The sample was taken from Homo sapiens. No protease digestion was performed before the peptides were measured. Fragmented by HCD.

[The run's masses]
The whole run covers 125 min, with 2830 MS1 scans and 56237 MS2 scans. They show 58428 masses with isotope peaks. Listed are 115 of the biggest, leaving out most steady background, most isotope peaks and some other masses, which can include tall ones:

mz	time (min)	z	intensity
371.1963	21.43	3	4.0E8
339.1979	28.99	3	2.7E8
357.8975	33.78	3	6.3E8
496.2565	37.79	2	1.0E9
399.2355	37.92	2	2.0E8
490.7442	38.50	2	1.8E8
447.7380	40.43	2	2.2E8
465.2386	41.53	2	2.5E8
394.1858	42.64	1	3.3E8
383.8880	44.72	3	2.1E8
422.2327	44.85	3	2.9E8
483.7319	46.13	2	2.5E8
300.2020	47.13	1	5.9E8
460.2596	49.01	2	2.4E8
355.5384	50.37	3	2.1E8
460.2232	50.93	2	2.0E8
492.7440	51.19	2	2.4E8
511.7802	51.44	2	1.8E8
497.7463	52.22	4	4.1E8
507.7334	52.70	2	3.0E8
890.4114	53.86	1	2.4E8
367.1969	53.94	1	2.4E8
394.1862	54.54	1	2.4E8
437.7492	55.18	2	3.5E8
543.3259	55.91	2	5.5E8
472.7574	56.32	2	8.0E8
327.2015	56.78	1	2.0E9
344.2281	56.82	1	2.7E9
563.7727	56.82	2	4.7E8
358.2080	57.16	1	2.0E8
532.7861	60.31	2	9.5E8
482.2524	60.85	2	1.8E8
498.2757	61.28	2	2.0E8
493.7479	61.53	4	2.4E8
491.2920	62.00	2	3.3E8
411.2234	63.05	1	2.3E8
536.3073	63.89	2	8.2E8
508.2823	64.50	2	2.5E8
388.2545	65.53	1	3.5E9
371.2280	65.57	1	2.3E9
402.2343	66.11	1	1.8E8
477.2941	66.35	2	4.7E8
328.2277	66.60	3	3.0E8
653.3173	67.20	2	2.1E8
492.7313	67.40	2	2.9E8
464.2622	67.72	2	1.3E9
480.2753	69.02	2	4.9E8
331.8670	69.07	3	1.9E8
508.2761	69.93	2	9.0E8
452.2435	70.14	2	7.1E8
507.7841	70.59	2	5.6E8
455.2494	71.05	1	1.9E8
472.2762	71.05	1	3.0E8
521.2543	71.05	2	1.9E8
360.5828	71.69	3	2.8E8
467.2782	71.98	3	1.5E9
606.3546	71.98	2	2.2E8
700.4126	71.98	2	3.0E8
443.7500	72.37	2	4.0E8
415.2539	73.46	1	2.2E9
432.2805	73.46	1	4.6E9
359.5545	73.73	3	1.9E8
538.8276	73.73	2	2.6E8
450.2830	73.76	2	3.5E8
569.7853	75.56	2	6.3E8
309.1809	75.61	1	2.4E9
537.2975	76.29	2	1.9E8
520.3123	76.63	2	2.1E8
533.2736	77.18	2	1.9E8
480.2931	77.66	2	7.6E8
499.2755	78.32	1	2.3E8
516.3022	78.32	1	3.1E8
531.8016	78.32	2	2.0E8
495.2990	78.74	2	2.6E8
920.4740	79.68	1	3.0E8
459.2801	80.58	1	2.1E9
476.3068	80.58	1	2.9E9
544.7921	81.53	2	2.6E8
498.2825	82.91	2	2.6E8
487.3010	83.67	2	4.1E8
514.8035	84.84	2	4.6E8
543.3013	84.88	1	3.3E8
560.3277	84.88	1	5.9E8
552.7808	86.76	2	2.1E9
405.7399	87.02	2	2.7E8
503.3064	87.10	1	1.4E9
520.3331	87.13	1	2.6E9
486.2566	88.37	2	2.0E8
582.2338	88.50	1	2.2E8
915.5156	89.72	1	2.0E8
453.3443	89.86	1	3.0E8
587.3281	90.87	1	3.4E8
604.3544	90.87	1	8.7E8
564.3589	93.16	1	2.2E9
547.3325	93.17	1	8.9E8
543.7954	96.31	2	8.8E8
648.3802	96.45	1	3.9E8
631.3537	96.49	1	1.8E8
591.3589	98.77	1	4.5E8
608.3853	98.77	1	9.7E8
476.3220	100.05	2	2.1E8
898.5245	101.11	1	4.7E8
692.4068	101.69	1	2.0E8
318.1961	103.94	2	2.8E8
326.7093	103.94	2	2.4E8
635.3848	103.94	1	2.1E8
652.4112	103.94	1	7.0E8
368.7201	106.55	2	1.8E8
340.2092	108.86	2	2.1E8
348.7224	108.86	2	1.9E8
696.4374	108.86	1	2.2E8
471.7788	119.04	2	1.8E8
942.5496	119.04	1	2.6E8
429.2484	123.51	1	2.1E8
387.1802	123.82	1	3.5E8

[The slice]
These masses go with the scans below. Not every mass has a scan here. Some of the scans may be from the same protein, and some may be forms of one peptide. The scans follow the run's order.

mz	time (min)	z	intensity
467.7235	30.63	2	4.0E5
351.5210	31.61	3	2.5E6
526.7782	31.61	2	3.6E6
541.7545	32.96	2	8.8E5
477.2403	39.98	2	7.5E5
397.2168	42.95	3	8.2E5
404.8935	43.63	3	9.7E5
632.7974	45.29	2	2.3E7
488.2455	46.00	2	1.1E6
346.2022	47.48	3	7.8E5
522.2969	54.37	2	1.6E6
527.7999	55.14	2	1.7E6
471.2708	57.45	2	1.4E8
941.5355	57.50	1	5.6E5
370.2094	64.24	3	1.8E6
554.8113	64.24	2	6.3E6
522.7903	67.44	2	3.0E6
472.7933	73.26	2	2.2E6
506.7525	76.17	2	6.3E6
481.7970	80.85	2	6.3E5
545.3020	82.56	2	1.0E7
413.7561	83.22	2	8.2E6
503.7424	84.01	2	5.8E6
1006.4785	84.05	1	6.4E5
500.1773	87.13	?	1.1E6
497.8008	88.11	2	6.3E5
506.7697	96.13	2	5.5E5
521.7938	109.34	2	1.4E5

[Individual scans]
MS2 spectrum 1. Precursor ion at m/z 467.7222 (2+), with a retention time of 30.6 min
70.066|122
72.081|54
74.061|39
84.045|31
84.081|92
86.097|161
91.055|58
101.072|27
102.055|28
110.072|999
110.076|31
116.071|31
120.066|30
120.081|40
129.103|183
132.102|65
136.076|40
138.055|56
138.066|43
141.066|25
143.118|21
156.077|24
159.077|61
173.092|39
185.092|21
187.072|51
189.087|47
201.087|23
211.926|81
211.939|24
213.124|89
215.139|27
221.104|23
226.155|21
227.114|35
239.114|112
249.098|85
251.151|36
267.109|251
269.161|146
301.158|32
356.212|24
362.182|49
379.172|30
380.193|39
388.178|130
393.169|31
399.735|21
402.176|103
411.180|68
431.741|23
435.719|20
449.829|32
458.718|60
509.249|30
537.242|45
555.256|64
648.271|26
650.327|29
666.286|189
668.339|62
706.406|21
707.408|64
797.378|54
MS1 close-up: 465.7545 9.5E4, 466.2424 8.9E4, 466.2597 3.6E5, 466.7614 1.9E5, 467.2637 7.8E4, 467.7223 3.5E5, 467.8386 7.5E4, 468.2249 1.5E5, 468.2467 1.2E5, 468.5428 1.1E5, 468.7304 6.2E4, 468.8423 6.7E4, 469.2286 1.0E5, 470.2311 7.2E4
Peak labels: immonium E-H2O 84.045, immonium L/I 86.097, immonium E 102.055, immonium H 110.072, y1 132.102, a2 239.114, b2-H2O 249.098, y2-H2O 251.151, b2 267.109, y2 269.161, b3-H2O 362.182, b3 380.193, b7-H2O²⁺ 393.169, b7²⁺ 402.176, precursor-H2O²⁺ 458.718, y5-H2O 537.242, y5 555.256, b6-H2O 648.271, y6-H2O 650.327, b6 666.286, y6 668.339, y7 797.378
Candidate sequences:
1) HEINGDHL, probability 0.99

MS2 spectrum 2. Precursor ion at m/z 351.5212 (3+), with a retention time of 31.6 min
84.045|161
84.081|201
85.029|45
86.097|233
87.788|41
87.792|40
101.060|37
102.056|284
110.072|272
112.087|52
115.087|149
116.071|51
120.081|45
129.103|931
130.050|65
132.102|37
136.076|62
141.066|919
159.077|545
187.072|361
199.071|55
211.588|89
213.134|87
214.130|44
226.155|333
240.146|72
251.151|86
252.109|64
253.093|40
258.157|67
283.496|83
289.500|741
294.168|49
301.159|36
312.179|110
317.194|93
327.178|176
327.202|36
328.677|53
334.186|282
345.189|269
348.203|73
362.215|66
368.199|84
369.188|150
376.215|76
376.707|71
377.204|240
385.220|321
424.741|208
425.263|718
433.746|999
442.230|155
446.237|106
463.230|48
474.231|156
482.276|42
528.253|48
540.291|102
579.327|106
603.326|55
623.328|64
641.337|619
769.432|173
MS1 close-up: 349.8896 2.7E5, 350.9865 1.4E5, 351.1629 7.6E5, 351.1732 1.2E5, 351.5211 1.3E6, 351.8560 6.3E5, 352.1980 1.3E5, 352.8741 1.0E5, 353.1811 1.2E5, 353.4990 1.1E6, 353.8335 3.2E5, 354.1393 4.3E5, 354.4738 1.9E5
Peak labels: immonium K-NH3 84.081, immonium L/I 86.097, immonium H 110.072, immonium R-NH3 112.087, y1 132.102, a2 159.077, b2 187.072, y3²⁺ 213.134, int PK 226.155, int DH 253.093, y7³⁺ 289.500, int HR 294.168, int PKT 327.202, y6-H2O²⁺ 376.215, y6-NH3²⁺ 376.707, y6²⁺ 385.220, y7-H2O²⁺ 424.741, y3 425.263, y7²⁺ 433.746, int DPKT 442.230, y4 540.291, y5-H2O 623.328, y5 641.337, y6 769.432
Candidate sequences:
1) ADPKTDHRL, probability 0.99

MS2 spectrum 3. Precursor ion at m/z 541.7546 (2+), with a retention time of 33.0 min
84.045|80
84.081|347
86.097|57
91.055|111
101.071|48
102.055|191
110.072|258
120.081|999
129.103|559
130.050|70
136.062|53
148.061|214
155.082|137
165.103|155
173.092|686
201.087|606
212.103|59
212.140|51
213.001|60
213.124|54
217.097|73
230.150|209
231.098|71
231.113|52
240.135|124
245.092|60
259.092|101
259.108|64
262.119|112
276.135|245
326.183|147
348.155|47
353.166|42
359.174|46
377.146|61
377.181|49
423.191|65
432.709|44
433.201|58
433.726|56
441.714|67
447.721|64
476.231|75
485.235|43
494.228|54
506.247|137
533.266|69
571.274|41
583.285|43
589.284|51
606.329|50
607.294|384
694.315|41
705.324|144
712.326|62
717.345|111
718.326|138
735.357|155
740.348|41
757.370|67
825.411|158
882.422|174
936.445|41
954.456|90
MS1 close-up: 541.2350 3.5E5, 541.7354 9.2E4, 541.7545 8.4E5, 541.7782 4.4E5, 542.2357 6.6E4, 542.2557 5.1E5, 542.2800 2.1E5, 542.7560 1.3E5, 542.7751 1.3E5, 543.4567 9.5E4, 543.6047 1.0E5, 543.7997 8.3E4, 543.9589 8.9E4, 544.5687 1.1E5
Peak labels: immonium E-H2O 84.045, immonium K-NH3 84.081, immonium Q 101.071, immonium E 102.055, immonium F 120.081, y1-H2O 130.050, y1 148.061, a2 173.092, b2 201.087, int TK-H2O 212.140, int TK 230.150, int TE 231.098, y2-H2O 259.092, int FQ 276.135, b3 348.155, y6-H2O²⁺ 359.174, int FQT 377.181, y7-H2O²⁺ 432.709, y7-NH3²⁺ 433.201, y7²⁺ 441.714, y4 506.247, y5-H2O 589.284, y5 607.294, y6-H2O 717.345, y6-NH3 718.326, y6 735.357, y7 882.422
Candidate sequences:
1) AEFQTKTEE, probability 0.99
Another precursor seems to contribute: KELEEQHGI (2+, m/z 541.78): y3 326.183, y5 583.285, y6 712.326, b6 757.370, y7 825.411, y8 954.456

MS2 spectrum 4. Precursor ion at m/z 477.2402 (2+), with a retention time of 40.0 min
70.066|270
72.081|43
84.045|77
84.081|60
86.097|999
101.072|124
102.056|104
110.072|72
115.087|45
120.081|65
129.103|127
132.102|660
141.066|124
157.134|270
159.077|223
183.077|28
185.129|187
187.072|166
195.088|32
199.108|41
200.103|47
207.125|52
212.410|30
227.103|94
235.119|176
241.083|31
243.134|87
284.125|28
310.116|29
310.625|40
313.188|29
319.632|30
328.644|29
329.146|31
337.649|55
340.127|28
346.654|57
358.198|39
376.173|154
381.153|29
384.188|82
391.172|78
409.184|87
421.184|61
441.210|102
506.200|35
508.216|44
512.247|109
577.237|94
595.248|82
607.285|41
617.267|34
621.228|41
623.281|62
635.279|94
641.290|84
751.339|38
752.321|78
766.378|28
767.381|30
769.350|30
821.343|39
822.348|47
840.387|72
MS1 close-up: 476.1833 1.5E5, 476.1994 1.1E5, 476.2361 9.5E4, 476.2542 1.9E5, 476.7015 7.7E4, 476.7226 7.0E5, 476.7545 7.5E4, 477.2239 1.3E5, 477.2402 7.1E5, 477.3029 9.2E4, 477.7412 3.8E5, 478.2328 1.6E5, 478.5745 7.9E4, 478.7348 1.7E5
Peak labels: immonium E-H2O 84.045, immonium L/I 86.097, immonium Q 101.072, immonium E 102.056, immonium H 110.072, y1 132.102, a2 157.134, b2 185.129, int GH 195.088, int AQ 200.103, int GHD 310.116, b3 313.188, int AQE 329.146, y7-H2O²⁺ 376.173, int AGHD 381.153, y3 384.188, y4 441.210, y5 512.247, y6-H2O 623.281, y6 641.290, y7-H2O 751.339, y7-NH3 752.321, y7 769.350, y8 840.387
Candidate sequences:
1) IAQEAGHDL, probability 0.99
Another precursor seems to contribute: GEPHSSPEL (2+, m/z 476.72): b2 187.072, b3 284.125, y3 358.198, b4 421.184, b5 508.216, b6 595.248, y7 766.378, b8 821.343

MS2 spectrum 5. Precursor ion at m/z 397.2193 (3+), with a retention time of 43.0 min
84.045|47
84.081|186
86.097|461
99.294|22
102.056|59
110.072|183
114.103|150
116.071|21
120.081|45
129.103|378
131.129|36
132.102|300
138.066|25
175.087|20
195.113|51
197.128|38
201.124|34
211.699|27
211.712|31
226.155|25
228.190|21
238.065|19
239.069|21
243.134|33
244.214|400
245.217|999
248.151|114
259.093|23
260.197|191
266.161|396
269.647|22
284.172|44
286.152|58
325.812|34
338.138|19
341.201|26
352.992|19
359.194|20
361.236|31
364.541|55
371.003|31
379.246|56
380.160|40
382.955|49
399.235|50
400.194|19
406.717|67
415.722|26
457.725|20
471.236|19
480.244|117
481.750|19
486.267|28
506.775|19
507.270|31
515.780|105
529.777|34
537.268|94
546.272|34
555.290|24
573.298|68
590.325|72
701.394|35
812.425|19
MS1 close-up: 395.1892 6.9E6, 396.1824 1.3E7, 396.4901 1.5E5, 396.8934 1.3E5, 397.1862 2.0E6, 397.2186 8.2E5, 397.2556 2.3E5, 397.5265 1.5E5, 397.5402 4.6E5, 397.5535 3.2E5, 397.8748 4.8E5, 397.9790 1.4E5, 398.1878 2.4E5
Peak labels: immonium E-H2O 84.045, immonium K-NH3 84.081, immonium L/I 86.097, immonium E 102.056, y1 132.102, b2 286.152, b3 399.235, b7-H2O²⁺ 406.717, b7²⁺ 415.722, b8²⁺ 480.244, b4 486.267, b9²⁺ 529.777, b5-H2O 555.290, b5 573.298, b6 701.394, b7-H2O 812.425
Candidate sequences:
1) REISSKEEVL, probability 0.99

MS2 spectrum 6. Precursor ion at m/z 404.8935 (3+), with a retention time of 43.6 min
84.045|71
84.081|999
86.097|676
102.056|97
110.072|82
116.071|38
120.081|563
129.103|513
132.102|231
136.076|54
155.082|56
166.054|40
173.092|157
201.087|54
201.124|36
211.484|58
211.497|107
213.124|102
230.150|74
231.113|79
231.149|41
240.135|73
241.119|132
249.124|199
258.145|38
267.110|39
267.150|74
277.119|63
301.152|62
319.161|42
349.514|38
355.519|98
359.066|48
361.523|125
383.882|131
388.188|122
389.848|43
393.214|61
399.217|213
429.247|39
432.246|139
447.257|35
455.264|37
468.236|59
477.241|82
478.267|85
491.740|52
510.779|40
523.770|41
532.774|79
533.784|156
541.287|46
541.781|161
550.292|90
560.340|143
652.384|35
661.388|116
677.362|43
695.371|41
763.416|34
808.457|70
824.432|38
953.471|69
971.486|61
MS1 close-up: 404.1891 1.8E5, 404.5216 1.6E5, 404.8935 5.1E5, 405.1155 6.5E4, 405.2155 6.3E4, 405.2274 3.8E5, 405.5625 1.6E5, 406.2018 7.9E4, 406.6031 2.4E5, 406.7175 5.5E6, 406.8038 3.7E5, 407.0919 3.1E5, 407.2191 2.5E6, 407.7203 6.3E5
Peak labels: immonium E-H2O 84.045, immonium K-NH3 84.081, immonium L/I 86.097, immonium E 102.056, immonium F 120.081, y1 132.102, a2 230.150, int FT-H2O 231.113, b2-H2O 240.135, b2-NH3 241.119, int FT 249.124, b2 258.145, int EF 277.119, int KGD 301.152, b3-NH3 388.188, precursor-NH3³⁺ 399.217, int KKGD 429.247, y4 432.246, b7²⁺ 455.264, y8²⁺ 478.267, b9-NH3²⁺ 532.774, y9-H2O²⁺ 533.784, b9²⁺ 541.287, y5 560.340, y6 661.388, b6-H2O 763.416, y7 808.457
Candidate sequences:
1) KEFFTKKGDL, probability 0.99

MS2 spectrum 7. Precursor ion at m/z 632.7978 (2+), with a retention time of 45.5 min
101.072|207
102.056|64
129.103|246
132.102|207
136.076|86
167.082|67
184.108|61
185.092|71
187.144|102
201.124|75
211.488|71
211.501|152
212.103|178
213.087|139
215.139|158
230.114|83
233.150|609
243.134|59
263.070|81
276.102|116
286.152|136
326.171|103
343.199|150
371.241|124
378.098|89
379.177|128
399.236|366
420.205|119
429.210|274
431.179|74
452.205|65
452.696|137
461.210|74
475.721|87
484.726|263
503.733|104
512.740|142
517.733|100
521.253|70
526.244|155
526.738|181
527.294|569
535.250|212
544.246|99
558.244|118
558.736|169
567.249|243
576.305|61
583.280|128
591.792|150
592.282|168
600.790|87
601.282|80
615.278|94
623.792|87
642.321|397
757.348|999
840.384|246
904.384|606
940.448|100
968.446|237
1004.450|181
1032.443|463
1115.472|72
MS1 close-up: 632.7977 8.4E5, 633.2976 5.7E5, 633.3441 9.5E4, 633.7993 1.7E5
Peak labels: immonium Q 101.072, immonium E 102.056, y1 132.102, int QT-H2O 212.103, y2-H2O 215.139, int QT 230.114, y2 233.150, int EI 243.134, int DM(ox) 263.070, int M(ox)Q 276.102, b2 286.152, y3-H2O 343.199, a3 371.241, int DDM(ox) 378.098, b6²⁺ 379.177, b3 399.236, b7²⁺ 452.696, b4 527.294, b9-H2O²⁺ 558.244, b9-NH3²⁺ 558.736, b9²⁺ 567.249, precursor-H2O²⁺ 623.792, b5 642.321, b6 757.348, b7-CH4SO 840.384, b7 904.384, b8-CH4SO 968.446, a8 1004.450, b8 1032.443, b9-H2O 1115.472
Candidate sequences:
1) REIQDDM(ox)QTL, probability 0.99

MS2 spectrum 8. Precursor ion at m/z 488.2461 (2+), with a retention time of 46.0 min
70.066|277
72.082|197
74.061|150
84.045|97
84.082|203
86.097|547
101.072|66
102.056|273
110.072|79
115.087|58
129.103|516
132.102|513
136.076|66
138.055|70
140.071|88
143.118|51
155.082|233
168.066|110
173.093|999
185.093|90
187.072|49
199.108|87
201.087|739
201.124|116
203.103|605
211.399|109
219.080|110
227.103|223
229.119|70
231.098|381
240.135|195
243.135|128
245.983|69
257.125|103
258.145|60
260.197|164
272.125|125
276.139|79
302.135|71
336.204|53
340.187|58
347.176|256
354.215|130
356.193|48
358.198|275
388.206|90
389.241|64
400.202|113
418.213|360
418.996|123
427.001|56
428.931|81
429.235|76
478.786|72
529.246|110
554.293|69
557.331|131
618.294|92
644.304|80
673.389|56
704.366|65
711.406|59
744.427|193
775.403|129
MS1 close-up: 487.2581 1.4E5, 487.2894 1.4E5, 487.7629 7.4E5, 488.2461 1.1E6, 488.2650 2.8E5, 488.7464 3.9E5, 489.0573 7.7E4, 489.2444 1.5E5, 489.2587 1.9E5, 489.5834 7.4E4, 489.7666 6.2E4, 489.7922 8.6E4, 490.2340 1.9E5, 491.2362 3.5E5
Peak labels: immonium P 70.066, immonium E-H2O 84.045, immonium K-NH3 84.082, immonium L/I 86.097, immonium E 102.056, y1 132.102, a2 173.093, b2 201.087, y2-H2O 243.135, b3 272.125, y3-H2O 340.187, int AM(ox)K 347.176, y3 358.198, y7²⁺ 388.206, int AM(ox)KA 418.213, y4 429.235, b5-H2O 529.246, b6-CH4SO 554.293, y5 557.331, b6 618.294, y6 704.366, y7-CH4SO 711.406, y7 775.403
Candidate sequences:
1) AEAM(ox)KAPEL, probability 0.99

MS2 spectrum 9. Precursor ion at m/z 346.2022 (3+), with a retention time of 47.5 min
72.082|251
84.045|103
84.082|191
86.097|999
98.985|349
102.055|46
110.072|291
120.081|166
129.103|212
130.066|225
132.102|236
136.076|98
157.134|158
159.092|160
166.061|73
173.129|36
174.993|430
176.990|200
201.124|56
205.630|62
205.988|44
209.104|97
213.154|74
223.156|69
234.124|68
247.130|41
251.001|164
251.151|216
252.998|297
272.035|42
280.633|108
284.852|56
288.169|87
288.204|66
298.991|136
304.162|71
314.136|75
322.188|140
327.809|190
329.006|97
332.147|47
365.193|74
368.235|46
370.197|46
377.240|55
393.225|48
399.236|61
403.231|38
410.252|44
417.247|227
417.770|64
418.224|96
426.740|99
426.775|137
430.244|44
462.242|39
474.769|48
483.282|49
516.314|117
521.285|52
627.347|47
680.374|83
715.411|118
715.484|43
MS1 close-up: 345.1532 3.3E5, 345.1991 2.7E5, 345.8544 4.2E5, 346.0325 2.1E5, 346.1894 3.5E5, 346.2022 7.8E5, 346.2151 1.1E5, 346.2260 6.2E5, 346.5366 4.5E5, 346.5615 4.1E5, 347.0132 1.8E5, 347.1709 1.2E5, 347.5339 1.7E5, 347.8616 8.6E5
Peak labels: immonium V 72.082, immonium E-H2O 84.045, immonium L/I 86.097, immonium E 102.055, immonium H 110.072, y1 132.102, a2 157.134, y2 288.204, b3 322.188, b4 393.225, y3-H2O 399.236, y3 417.247, y7-NH3²⁺ 418.224, y7²⁺ 426.740, y8-NH3²⁺ 474.769, y8²⁺ 483.282, y4 516.314, b5 521.285, y5-NH3 627.347, y6 715.411
Candidate sequences:
1) ALHAQVERL, probability 0.99

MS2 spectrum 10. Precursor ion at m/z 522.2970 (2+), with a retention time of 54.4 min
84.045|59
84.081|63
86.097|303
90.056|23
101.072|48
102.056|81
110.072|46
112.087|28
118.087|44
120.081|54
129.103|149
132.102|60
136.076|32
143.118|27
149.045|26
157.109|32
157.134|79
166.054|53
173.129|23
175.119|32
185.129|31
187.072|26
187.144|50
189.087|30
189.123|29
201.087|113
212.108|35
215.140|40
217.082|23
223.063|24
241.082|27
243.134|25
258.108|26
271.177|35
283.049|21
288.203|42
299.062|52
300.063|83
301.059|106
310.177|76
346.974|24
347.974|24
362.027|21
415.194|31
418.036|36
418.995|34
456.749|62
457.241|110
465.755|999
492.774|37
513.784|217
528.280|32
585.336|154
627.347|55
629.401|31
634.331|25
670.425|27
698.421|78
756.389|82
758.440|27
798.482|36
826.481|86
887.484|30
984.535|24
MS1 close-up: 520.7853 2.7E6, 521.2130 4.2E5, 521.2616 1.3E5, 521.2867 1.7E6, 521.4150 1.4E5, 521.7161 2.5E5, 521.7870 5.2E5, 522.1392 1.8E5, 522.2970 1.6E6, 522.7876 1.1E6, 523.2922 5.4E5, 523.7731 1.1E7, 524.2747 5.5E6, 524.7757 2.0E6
Peak labels: immonium E-H2O 84.045, immonium L/I 86.097, immonium E 102.056, immonium R-NH3 112.087, y1 132.102, y2-NH3 271.177, y2 288.203, b3 415.194, b7²⁺ 456.749, precursor-NH3²⁺ 513.784, b4 528.280, b5 627.347, y5 629.401, b6 756.389, y6 758.440, y7 887.484
Candidate sequences:
1) REELVERL, probability 0.98

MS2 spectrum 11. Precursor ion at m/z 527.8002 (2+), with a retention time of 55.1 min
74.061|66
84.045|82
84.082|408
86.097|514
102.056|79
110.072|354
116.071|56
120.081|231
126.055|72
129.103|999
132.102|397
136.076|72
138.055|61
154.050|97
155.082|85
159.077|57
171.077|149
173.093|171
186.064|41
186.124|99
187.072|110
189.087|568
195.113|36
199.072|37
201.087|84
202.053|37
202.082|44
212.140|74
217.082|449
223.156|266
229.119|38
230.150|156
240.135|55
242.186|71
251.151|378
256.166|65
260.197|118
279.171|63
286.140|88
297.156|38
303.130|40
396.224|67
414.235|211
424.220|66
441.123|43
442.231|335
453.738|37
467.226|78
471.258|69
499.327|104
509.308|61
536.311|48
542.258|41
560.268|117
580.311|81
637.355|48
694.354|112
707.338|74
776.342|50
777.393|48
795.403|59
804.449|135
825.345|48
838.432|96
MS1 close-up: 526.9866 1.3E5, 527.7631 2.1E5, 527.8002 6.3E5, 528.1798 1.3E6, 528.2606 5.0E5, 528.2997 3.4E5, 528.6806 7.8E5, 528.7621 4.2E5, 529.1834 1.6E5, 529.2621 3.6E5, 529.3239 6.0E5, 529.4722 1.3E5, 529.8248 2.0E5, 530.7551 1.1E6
Peak labels: immonium T 74.061, immonium E-H2O 84.045, immonium K-NH3 84.082, immonium L/I 86.097, immonium E 102.056, immonium H 110.072, y1 132.102, a2 223.156, y2-H2O 242.186, b2 251.151, y2 260.197, b8-NH3²⁺ 453.738, b4 467.226, b5 580.311, b6 694.354, b7-H2O 777.393, b7 795.403, y7 804.449
Candidate sequences:
1) HLSELNTKL, probability 0.99

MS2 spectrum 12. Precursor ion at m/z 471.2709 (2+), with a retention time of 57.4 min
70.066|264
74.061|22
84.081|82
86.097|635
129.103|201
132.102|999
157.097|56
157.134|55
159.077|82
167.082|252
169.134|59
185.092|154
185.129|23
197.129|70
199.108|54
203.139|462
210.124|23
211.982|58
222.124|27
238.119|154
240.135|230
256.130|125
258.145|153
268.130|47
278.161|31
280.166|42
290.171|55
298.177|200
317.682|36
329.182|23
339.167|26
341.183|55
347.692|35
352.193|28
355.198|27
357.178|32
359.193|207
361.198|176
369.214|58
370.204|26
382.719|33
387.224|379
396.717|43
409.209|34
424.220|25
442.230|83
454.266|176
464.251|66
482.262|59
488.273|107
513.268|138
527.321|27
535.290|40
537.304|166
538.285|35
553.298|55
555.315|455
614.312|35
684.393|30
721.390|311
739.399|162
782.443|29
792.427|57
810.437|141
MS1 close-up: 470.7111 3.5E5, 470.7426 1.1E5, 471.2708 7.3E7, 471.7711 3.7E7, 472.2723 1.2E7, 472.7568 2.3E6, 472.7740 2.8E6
Peak labels: immonium P 70.066, immonium T 74.061, immonium K-NH3 84.081, immonium L/I 86.097, y1 132.102, int PS-CO 157.097, int SA 159.077, int PS-H2O 167.082, int PV-CO 169.134, int PS 185.092, y2-H2O 185.129, int PV 197.129, int TP 199.108, y2 203.139, int PSA-H2O 238.119, b2-H2O 240.135, int PSA 256.130, b2 258.145, b5²⁺ 278.161, int PVT-H2O 280.166, y3 290.171, int PVT 298.177, b6-H2O²⁺ 317.682, b3 355.198, int TPSA 357.178, b7-H2O²⁺ 361.198, y4-H2O 369.214, b7²⁺ 370.204, y4 387.224, b8-H2O²⁺ 396.717, b4 454.266, int PVTPS 482.262, y5 488.273, a5 527.321, b5-H2O 537.304, b5-NH3 538.285, int PVTPSA 553.298, b5 555.315, y7 684.393, b7-H2O 721.390, b7 739.399, a8 782.443, b8-H2O 792.427, b8 810.437
Candidate sequences:
1) KEPVTPSAL, probability 0.99

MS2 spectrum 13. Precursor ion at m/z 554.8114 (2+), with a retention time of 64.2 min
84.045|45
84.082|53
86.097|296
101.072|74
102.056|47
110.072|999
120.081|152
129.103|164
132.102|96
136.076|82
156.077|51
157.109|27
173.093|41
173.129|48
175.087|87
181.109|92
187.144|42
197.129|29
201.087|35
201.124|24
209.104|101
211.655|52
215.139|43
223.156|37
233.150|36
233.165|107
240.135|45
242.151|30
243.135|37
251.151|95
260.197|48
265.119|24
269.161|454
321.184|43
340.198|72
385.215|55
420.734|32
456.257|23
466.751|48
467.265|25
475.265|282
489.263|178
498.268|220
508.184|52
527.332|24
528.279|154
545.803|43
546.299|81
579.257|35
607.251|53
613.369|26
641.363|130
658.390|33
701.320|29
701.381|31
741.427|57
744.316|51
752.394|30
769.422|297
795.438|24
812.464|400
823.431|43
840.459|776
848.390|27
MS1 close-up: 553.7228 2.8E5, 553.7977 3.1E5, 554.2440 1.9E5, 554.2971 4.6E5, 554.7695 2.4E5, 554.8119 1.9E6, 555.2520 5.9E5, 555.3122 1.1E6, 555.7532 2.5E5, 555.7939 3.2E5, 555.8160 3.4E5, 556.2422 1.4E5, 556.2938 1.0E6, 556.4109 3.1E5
Peak labels: immonium E-H2O 84.045, immonium L/I 86.097, immonium Q 101.072, immonium E 102.056, immonium H 110.072, y1 132.102, int AH-CO 181.109, int AH 209.104, int EI-CO 215.139, int IQ 242.151, int EI 243.135, y2-H2O 251.151, y2 269.161, b5²⁺ 321.184, y3 340.198, b6²⁺ 385.215, b7²⁺ 420.734, b8²⁺ 489.263, b4 528.279, precursor-H2O²⁺ 545.803, precursor-NH3²⁺ 546.299, a5 613.369, b5 641.363, a6 741.427, b6-NH3 752.394, b6 769.422, a7 812.464, b7-NH3 823.431, b7 840.459
Candidate sequences:
1) REIEIQAHL, probability 0.99

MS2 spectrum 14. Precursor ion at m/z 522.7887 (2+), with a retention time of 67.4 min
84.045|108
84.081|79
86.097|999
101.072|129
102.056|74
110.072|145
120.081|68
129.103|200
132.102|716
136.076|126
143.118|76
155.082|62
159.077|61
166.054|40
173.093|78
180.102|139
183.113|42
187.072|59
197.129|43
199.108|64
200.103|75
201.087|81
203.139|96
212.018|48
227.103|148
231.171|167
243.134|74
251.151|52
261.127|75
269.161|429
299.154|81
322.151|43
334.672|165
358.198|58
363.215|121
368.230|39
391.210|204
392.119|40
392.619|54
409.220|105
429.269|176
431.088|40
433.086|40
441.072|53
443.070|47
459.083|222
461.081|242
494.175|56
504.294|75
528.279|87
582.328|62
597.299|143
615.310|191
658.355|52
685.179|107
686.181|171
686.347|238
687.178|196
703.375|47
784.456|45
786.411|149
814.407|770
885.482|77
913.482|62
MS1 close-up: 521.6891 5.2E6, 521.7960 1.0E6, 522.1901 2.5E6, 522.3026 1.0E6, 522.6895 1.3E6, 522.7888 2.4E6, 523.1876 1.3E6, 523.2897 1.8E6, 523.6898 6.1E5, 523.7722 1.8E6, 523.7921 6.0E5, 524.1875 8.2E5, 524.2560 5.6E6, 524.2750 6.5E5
Peak labels: immonium E-H2O 84.045, immonium L/I 86.097, immonium Q 101.072, immonium E 102.056, y1 132.102, int SA 159.077, int AQ 200.103, y2 231.171, int EI 243.134, b5-H2O²⁺ 299.154, b6-H2O²⁺ 334.672, b4 528.279, b5-H2O 597.299, b5 615.310, a6 658.355, b6 686.347, a7 786.411, b7 814.407, a8 885.482, b8 913.482
Candidate sequences:
1) REEISAQVL, probability 0.98

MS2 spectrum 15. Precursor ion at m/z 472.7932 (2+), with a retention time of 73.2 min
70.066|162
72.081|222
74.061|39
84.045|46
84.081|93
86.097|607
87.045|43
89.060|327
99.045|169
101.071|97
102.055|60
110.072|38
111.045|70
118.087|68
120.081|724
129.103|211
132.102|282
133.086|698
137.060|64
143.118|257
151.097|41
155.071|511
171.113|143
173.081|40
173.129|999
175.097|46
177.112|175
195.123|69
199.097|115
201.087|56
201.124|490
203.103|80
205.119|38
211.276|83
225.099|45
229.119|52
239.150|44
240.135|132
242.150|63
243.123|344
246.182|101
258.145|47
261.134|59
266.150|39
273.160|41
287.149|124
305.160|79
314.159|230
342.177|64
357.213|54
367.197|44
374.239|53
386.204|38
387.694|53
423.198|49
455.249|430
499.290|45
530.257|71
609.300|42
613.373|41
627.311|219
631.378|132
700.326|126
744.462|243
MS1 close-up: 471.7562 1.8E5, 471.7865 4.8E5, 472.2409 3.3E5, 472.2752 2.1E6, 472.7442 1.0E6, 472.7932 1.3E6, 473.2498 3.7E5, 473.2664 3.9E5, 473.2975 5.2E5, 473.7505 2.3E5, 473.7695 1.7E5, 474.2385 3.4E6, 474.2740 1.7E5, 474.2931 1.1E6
Peak labels: immonium V 72.081, a1 74.061, immonium Q-NH3 84.045, immonium K-NH3 84.081, immonium L/I 86.097, immonium Q 101.071, y1 118.087, a2 173.129, b2 201.124, int LGS-H2O 240.135, y2 246.182, int LGS 258.145, y3-NH3 357.213, y3 374.239, int GSLQ 386.204, y6-H2O 613.373, y6 631.378, y7 744.462
Candidate sequences:
1) TVLGSLQKV, probability 0.80
2) TVLIGSKQV, probability 0.15

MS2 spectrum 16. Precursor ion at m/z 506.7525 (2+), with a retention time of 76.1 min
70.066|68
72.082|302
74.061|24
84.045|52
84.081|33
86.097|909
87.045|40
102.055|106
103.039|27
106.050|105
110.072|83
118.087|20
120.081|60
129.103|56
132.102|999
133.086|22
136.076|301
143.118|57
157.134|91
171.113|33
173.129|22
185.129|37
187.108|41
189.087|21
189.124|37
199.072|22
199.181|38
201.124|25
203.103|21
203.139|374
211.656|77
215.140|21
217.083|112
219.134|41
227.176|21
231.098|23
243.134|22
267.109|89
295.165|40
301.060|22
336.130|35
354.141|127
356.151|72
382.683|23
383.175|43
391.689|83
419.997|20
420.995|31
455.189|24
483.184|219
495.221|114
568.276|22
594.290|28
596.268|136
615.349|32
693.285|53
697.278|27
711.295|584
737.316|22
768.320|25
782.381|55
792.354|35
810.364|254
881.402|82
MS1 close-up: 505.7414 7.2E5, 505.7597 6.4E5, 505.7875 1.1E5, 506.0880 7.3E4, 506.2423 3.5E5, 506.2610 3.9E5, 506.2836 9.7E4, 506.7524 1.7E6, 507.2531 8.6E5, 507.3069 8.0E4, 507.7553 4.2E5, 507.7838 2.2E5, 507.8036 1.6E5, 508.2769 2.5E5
Peak labels: immonium V 72.082, immonium E-H2O 84.045, immonium L/I 86.097, immonium E 102.055, immonium H 110.072, y1 132.102, int VA-CO 143.118, int VA 171.113, y2-H2O 185.129, a2 189.087, b2-H2O 199.072, y2 203.139, int EL-CO 215.140, b2 217.083, int EL 243.134, int EH 267.109, b3-H2O 336.130, b3 354.141, b6²⁺ 356.151, a4 455.189, b4 483.184, int HELD 495.221, a5 568.276, b5 596.268, b6-H2O 693.285, b6 711.295, b7-H2O 792.354, b7 810.364, b8 881.402
Candidate sequences:
1) SEHELDVAL, probability 0.99

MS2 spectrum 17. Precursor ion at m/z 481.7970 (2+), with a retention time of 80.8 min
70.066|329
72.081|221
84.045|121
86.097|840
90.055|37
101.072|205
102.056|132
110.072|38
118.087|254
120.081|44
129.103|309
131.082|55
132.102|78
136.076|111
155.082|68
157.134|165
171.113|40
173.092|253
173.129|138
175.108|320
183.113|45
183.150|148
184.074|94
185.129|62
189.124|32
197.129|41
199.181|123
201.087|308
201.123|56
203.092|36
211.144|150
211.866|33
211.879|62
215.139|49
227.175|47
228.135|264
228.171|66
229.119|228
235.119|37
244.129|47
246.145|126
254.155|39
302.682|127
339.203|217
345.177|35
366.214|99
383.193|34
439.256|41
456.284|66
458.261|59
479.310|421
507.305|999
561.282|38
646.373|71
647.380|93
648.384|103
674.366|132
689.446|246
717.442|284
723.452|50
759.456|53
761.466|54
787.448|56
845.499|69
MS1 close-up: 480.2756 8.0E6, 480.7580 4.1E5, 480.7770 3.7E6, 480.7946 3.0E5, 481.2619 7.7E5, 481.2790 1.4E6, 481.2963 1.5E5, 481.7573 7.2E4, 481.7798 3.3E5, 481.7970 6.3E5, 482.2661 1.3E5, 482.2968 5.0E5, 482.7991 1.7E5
Peak labels: immonium P 70.066, immonium V 72.081, immonium Q-NH3 84.045, immonium L/I 86.097, immonium Q 101.072, y1 118.087, y2-H2O 228.135, y2-NH3 229.119, y2 246.145, b5²⁺ 254.155, b6²⁺ 302.682, int PLQ 339.203, y4-NH3 439.256, y4 456.284, a5 479.310, b5 507.305, a7 689.446, b7 717.442, b8 845.499
Candidate sequences:
1) RGPPVPLQV, probability 0.85

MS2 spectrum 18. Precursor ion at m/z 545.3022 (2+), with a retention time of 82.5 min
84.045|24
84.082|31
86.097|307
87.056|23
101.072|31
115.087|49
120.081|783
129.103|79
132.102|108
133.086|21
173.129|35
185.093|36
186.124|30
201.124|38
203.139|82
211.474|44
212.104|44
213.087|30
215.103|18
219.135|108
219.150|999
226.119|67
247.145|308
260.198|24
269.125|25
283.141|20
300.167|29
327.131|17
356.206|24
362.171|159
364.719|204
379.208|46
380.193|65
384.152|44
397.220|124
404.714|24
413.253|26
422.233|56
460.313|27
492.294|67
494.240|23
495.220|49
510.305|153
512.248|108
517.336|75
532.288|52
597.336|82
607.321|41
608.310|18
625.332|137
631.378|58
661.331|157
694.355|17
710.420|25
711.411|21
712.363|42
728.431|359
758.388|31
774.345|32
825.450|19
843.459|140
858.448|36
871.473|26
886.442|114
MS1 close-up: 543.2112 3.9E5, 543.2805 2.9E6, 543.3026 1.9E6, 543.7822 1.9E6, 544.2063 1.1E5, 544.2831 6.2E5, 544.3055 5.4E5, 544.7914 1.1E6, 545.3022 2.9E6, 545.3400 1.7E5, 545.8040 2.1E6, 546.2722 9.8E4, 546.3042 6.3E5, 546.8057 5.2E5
Peak labels: immonium K-NH3 84.082, immonium L/I 86.097, immonium N 87.056, immonium F 120.081, y1 132.102, int DP-CO 185.093, int GK 186.124, y2-H2O 201.124, int PN 212.104, int DP 213.087, int VD 215.103, y2 219.135, a2 219.150, b2 247.145, int PNG 269.125, int NGK 300.167, int DPN 327.131, y7-NH3²⁺ 356.206, b3 362.171, y7²⁺ 364.719, int DPNG 384.152, int PNGK 397.220, int NGKI 413.253, y8²⁺ 422.233, y4 460.313, int PNGKI 510.305, y5 517.336, int PNGKIS 597.336, y6 631.378, y7-H2O 710.420, y7-NH3 711.411, y7 728.431, b7 758.388, y8-H2O 825.450, y8 843.459, b8 871.473
Candidate sequences:
1) FVDPNGKISL, probability 0.99

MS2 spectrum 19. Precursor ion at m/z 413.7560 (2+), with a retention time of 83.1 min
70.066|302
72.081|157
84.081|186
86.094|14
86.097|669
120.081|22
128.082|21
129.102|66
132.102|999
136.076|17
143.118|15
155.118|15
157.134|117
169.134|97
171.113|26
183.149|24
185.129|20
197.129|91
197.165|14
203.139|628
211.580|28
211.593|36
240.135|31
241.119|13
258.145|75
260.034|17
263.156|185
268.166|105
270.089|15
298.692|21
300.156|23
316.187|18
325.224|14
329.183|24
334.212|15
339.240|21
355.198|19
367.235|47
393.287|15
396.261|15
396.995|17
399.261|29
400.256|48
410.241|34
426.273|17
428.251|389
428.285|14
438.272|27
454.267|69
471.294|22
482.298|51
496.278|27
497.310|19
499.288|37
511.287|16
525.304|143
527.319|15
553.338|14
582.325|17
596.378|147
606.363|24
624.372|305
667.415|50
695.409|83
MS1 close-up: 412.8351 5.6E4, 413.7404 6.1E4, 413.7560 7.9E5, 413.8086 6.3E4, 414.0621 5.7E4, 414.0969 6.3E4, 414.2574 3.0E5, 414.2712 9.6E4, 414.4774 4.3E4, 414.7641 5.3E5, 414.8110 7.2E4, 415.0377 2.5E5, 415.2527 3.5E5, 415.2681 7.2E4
Peak labels: immonium P 70.066, immonium V 72.081, immonium K-NH3 84.081, immonium L/I 86.097, y1 132.102, int GL-CO 143.118, int PV-CO 169.134, int GL 171.113, y2-H2O 185.129, int PV 197.129, y2 203.139, b2-H2O 240.135, b2-NH3 241.119, b2 258.145, b5²⁺ 263.156, int GLP 268.166, int EGL 300.156, int GLPV 367.235, y4 399.261, a4 400.256, b4-H2O 410.241, b4 428.251, a5 497.310, b5 525.304, a6 596.378, b6-H2O 606.363, b6 624.372, a7 667.415, b7 695.409
Candidate sequences:
1) KEGLPVAL, probability 0.98

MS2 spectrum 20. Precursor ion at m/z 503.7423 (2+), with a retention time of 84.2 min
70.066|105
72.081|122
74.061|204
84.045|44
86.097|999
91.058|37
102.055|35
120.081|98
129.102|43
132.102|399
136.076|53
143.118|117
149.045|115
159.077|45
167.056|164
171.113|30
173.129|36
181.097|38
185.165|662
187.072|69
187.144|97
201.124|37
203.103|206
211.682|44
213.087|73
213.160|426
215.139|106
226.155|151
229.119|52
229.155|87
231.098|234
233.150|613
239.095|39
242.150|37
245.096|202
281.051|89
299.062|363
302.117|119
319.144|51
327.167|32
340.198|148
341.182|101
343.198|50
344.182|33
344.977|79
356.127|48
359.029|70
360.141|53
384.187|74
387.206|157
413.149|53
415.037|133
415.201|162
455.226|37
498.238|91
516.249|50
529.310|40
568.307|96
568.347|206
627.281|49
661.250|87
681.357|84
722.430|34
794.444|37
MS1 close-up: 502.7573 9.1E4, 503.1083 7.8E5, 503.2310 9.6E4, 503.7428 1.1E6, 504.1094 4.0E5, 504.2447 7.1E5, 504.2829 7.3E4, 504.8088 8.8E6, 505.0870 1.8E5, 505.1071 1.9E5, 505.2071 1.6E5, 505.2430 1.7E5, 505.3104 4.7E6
Peak labels: immonium P 70.066, a1 74.061, immonium E-H2O 84.045, immonium L/I 86.097, immonium E 102.055, y1 132.102, a2 203.103, b2-H2O 213.087, y2-H2O 215.139, b2 231.098, y2 233.150, int PM(ox)G 302.117, b3 360.141, int PM(ox)GI 415.201, int PM(ox)GIT 516.249, b6 661.250
Candidate sequences:
1) TEEPM(ox)GITL, probability 0.99

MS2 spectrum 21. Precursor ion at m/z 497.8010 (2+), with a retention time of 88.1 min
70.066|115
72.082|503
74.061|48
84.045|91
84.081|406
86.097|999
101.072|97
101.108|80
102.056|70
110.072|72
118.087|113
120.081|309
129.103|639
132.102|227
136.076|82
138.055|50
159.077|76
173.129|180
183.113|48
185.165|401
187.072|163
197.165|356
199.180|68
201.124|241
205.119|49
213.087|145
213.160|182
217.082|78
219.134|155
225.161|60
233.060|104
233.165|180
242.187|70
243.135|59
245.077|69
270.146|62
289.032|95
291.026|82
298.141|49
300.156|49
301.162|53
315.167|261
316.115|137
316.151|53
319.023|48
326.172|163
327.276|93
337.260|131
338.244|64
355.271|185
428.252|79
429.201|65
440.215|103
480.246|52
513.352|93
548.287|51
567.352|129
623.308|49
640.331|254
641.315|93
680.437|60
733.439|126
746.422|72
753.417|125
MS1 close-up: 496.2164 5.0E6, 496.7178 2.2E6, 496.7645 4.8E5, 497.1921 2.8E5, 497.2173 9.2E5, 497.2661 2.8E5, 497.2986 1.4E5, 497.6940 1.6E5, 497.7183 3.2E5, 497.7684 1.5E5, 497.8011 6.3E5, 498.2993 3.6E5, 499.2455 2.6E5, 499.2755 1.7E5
Peak labels: nothing assigned
Candidate sequences: no confident match

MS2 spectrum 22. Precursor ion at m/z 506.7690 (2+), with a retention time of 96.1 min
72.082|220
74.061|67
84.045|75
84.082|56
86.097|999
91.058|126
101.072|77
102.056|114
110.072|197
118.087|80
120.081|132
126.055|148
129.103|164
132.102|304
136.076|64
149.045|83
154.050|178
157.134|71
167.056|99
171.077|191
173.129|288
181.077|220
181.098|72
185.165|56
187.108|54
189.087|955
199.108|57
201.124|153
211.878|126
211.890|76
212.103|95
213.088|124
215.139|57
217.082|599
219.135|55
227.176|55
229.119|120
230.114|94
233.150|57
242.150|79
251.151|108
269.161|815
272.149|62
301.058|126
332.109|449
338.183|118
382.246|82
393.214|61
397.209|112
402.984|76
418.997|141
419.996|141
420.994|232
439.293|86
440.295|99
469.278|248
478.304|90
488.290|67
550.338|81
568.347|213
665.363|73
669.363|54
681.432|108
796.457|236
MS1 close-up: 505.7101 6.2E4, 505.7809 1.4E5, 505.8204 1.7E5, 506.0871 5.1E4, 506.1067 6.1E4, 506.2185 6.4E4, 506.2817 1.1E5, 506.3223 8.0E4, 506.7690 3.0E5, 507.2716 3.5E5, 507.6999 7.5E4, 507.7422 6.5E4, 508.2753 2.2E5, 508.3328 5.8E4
Peak labels: immonium V 72.082, immonium E-H2O 84.045, immonium L/I 86.097, immonium E 102.056, immonium H 110.072, y1 132.102, int SI-CO 173.129, int VS 187.108, a2 189.087, int SI 201.124, b2 217.082, int DL 229.119, y2-H2O 251.151, y2 269.161, b3 332.109, int SIH 338.183, y3 382.246, y4 469.278, y5-H2O 550.338, y5 568.347, y6 681.432, y7 796.457
Candidate sequences:
1) SEDLVSIHL, probability 0.99

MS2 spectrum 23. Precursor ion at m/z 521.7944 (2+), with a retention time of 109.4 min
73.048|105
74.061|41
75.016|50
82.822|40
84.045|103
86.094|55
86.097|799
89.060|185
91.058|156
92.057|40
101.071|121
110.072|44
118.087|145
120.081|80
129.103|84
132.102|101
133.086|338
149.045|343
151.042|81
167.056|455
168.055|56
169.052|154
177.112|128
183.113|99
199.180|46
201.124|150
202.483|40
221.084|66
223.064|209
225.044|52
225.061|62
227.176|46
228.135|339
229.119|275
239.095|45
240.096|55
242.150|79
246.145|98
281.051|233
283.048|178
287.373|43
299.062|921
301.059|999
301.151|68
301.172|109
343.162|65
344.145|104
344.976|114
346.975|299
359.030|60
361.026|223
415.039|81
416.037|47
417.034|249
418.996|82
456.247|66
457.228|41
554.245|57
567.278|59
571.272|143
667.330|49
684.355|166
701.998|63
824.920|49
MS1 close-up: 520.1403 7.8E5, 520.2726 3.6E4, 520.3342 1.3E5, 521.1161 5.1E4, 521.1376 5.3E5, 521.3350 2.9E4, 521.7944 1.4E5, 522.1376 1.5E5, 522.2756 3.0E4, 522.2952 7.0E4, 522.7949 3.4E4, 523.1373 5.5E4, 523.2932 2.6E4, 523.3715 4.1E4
Peak labels: immonium E-H2O 84.045, immonium L/I 86.097, immonium Q 101.071, y1 118.087, a2 201.124, y2-H2O 228.135, b2 229.119, y2 246.145, int DLN 343.162, b3 344.145, int DLNI 456.247, b4 457.228, b5-NH3 554.245, b5 571.272, b6-NH3 667.330, b6 684.355
Candidate sequences:
1) VEDLNIIQV, probability 0.99

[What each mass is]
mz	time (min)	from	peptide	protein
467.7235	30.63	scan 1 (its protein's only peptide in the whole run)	HEINGDHL	GPC4 (rests on one peptide)
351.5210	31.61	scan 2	ADPKTDHRL	RTRAF
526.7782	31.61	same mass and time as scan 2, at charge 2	ADPKTDHRL	RTRAF
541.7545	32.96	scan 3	AEFQTKTEE	SF3B2
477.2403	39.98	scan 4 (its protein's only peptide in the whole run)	IAQEAGHDL	ERAL1 (rests on one peptide)
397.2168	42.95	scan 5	REISSKEEVL	BDP1
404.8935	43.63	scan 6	KEFFTKKGDL	SRPK1
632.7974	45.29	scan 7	REIQDDM(ox)QTL	SMCHD1
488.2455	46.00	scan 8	AEAM(ox)KAPEL	KIF13A
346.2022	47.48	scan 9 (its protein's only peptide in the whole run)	ALHAQVERL	MYBBP1A (rests on one peptide)
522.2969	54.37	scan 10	REELVERL	SF3B2
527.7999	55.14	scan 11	HLSELNTKL	GOLGA4
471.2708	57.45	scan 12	KEPVTPSAL	AURKB
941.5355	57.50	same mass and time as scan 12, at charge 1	KEPVTPSAL	AURKB
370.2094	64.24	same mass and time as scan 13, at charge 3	REIEIQAHL	AURKB (or a close relative)
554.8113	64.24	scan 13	REIEIQAHL	AURKB (or a close relative)
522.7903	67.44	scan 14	REEISAQVL	GBF1
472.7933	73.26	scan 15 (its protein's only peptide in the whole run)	TVLGSLQKV (uncertain)	CRYBG2, if the peptide is right (rests on one peptide)
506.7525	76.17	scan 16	SEHELDVAL	MTCL2
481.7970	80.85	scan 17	RGPPVPLQV	WNK2
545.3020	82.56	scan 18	FVDPNGKISL	GBF1
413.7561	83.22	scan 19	KEGLPVAL	RTRAF
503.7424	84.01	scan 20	TEEPM(ox)GITL	MPP1
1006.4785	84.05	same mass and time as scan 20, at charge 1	TEEPM(ox)GITL	MPP1
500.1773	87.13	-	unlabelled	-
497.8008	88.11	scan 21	unlabelled	-
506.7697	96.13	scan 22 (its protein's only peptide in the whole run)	SEDLVSIHL	UBR1 (rests on one peptide)
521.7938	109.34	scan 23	VEDLNIIQV	GTF2I

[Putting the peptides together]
- Scans 2 and 19: 2 peptides of RNA transcription, translation and transport factor protein (RTRAF, Q9Y224). These scans cover residues 176-183 and 231-239 of its 244 residues.
- Scans 3 and 10: 2 peptides of Splicing factor 3B subunit 2 (SF3B2, Q13435). These scans cover residues 47-54 and 692-700 of its 895 residues.
- Scans 12 and 13: 2 peptides of Aurora kinase B (AURKB, Q96GD4). These scans cover residues 31-39 and 124-132 of its 344 residues. 1 of the peptides could also come from a close relative.
- Scans 14 and 18: 2 peptides of Golgi-specific brefeldin A-resistance guanine nucleotide exchange factor 1 (GBF1, Q92538). These scans cover residues 1054-1063 and 1214-1222 of its 1860 residues.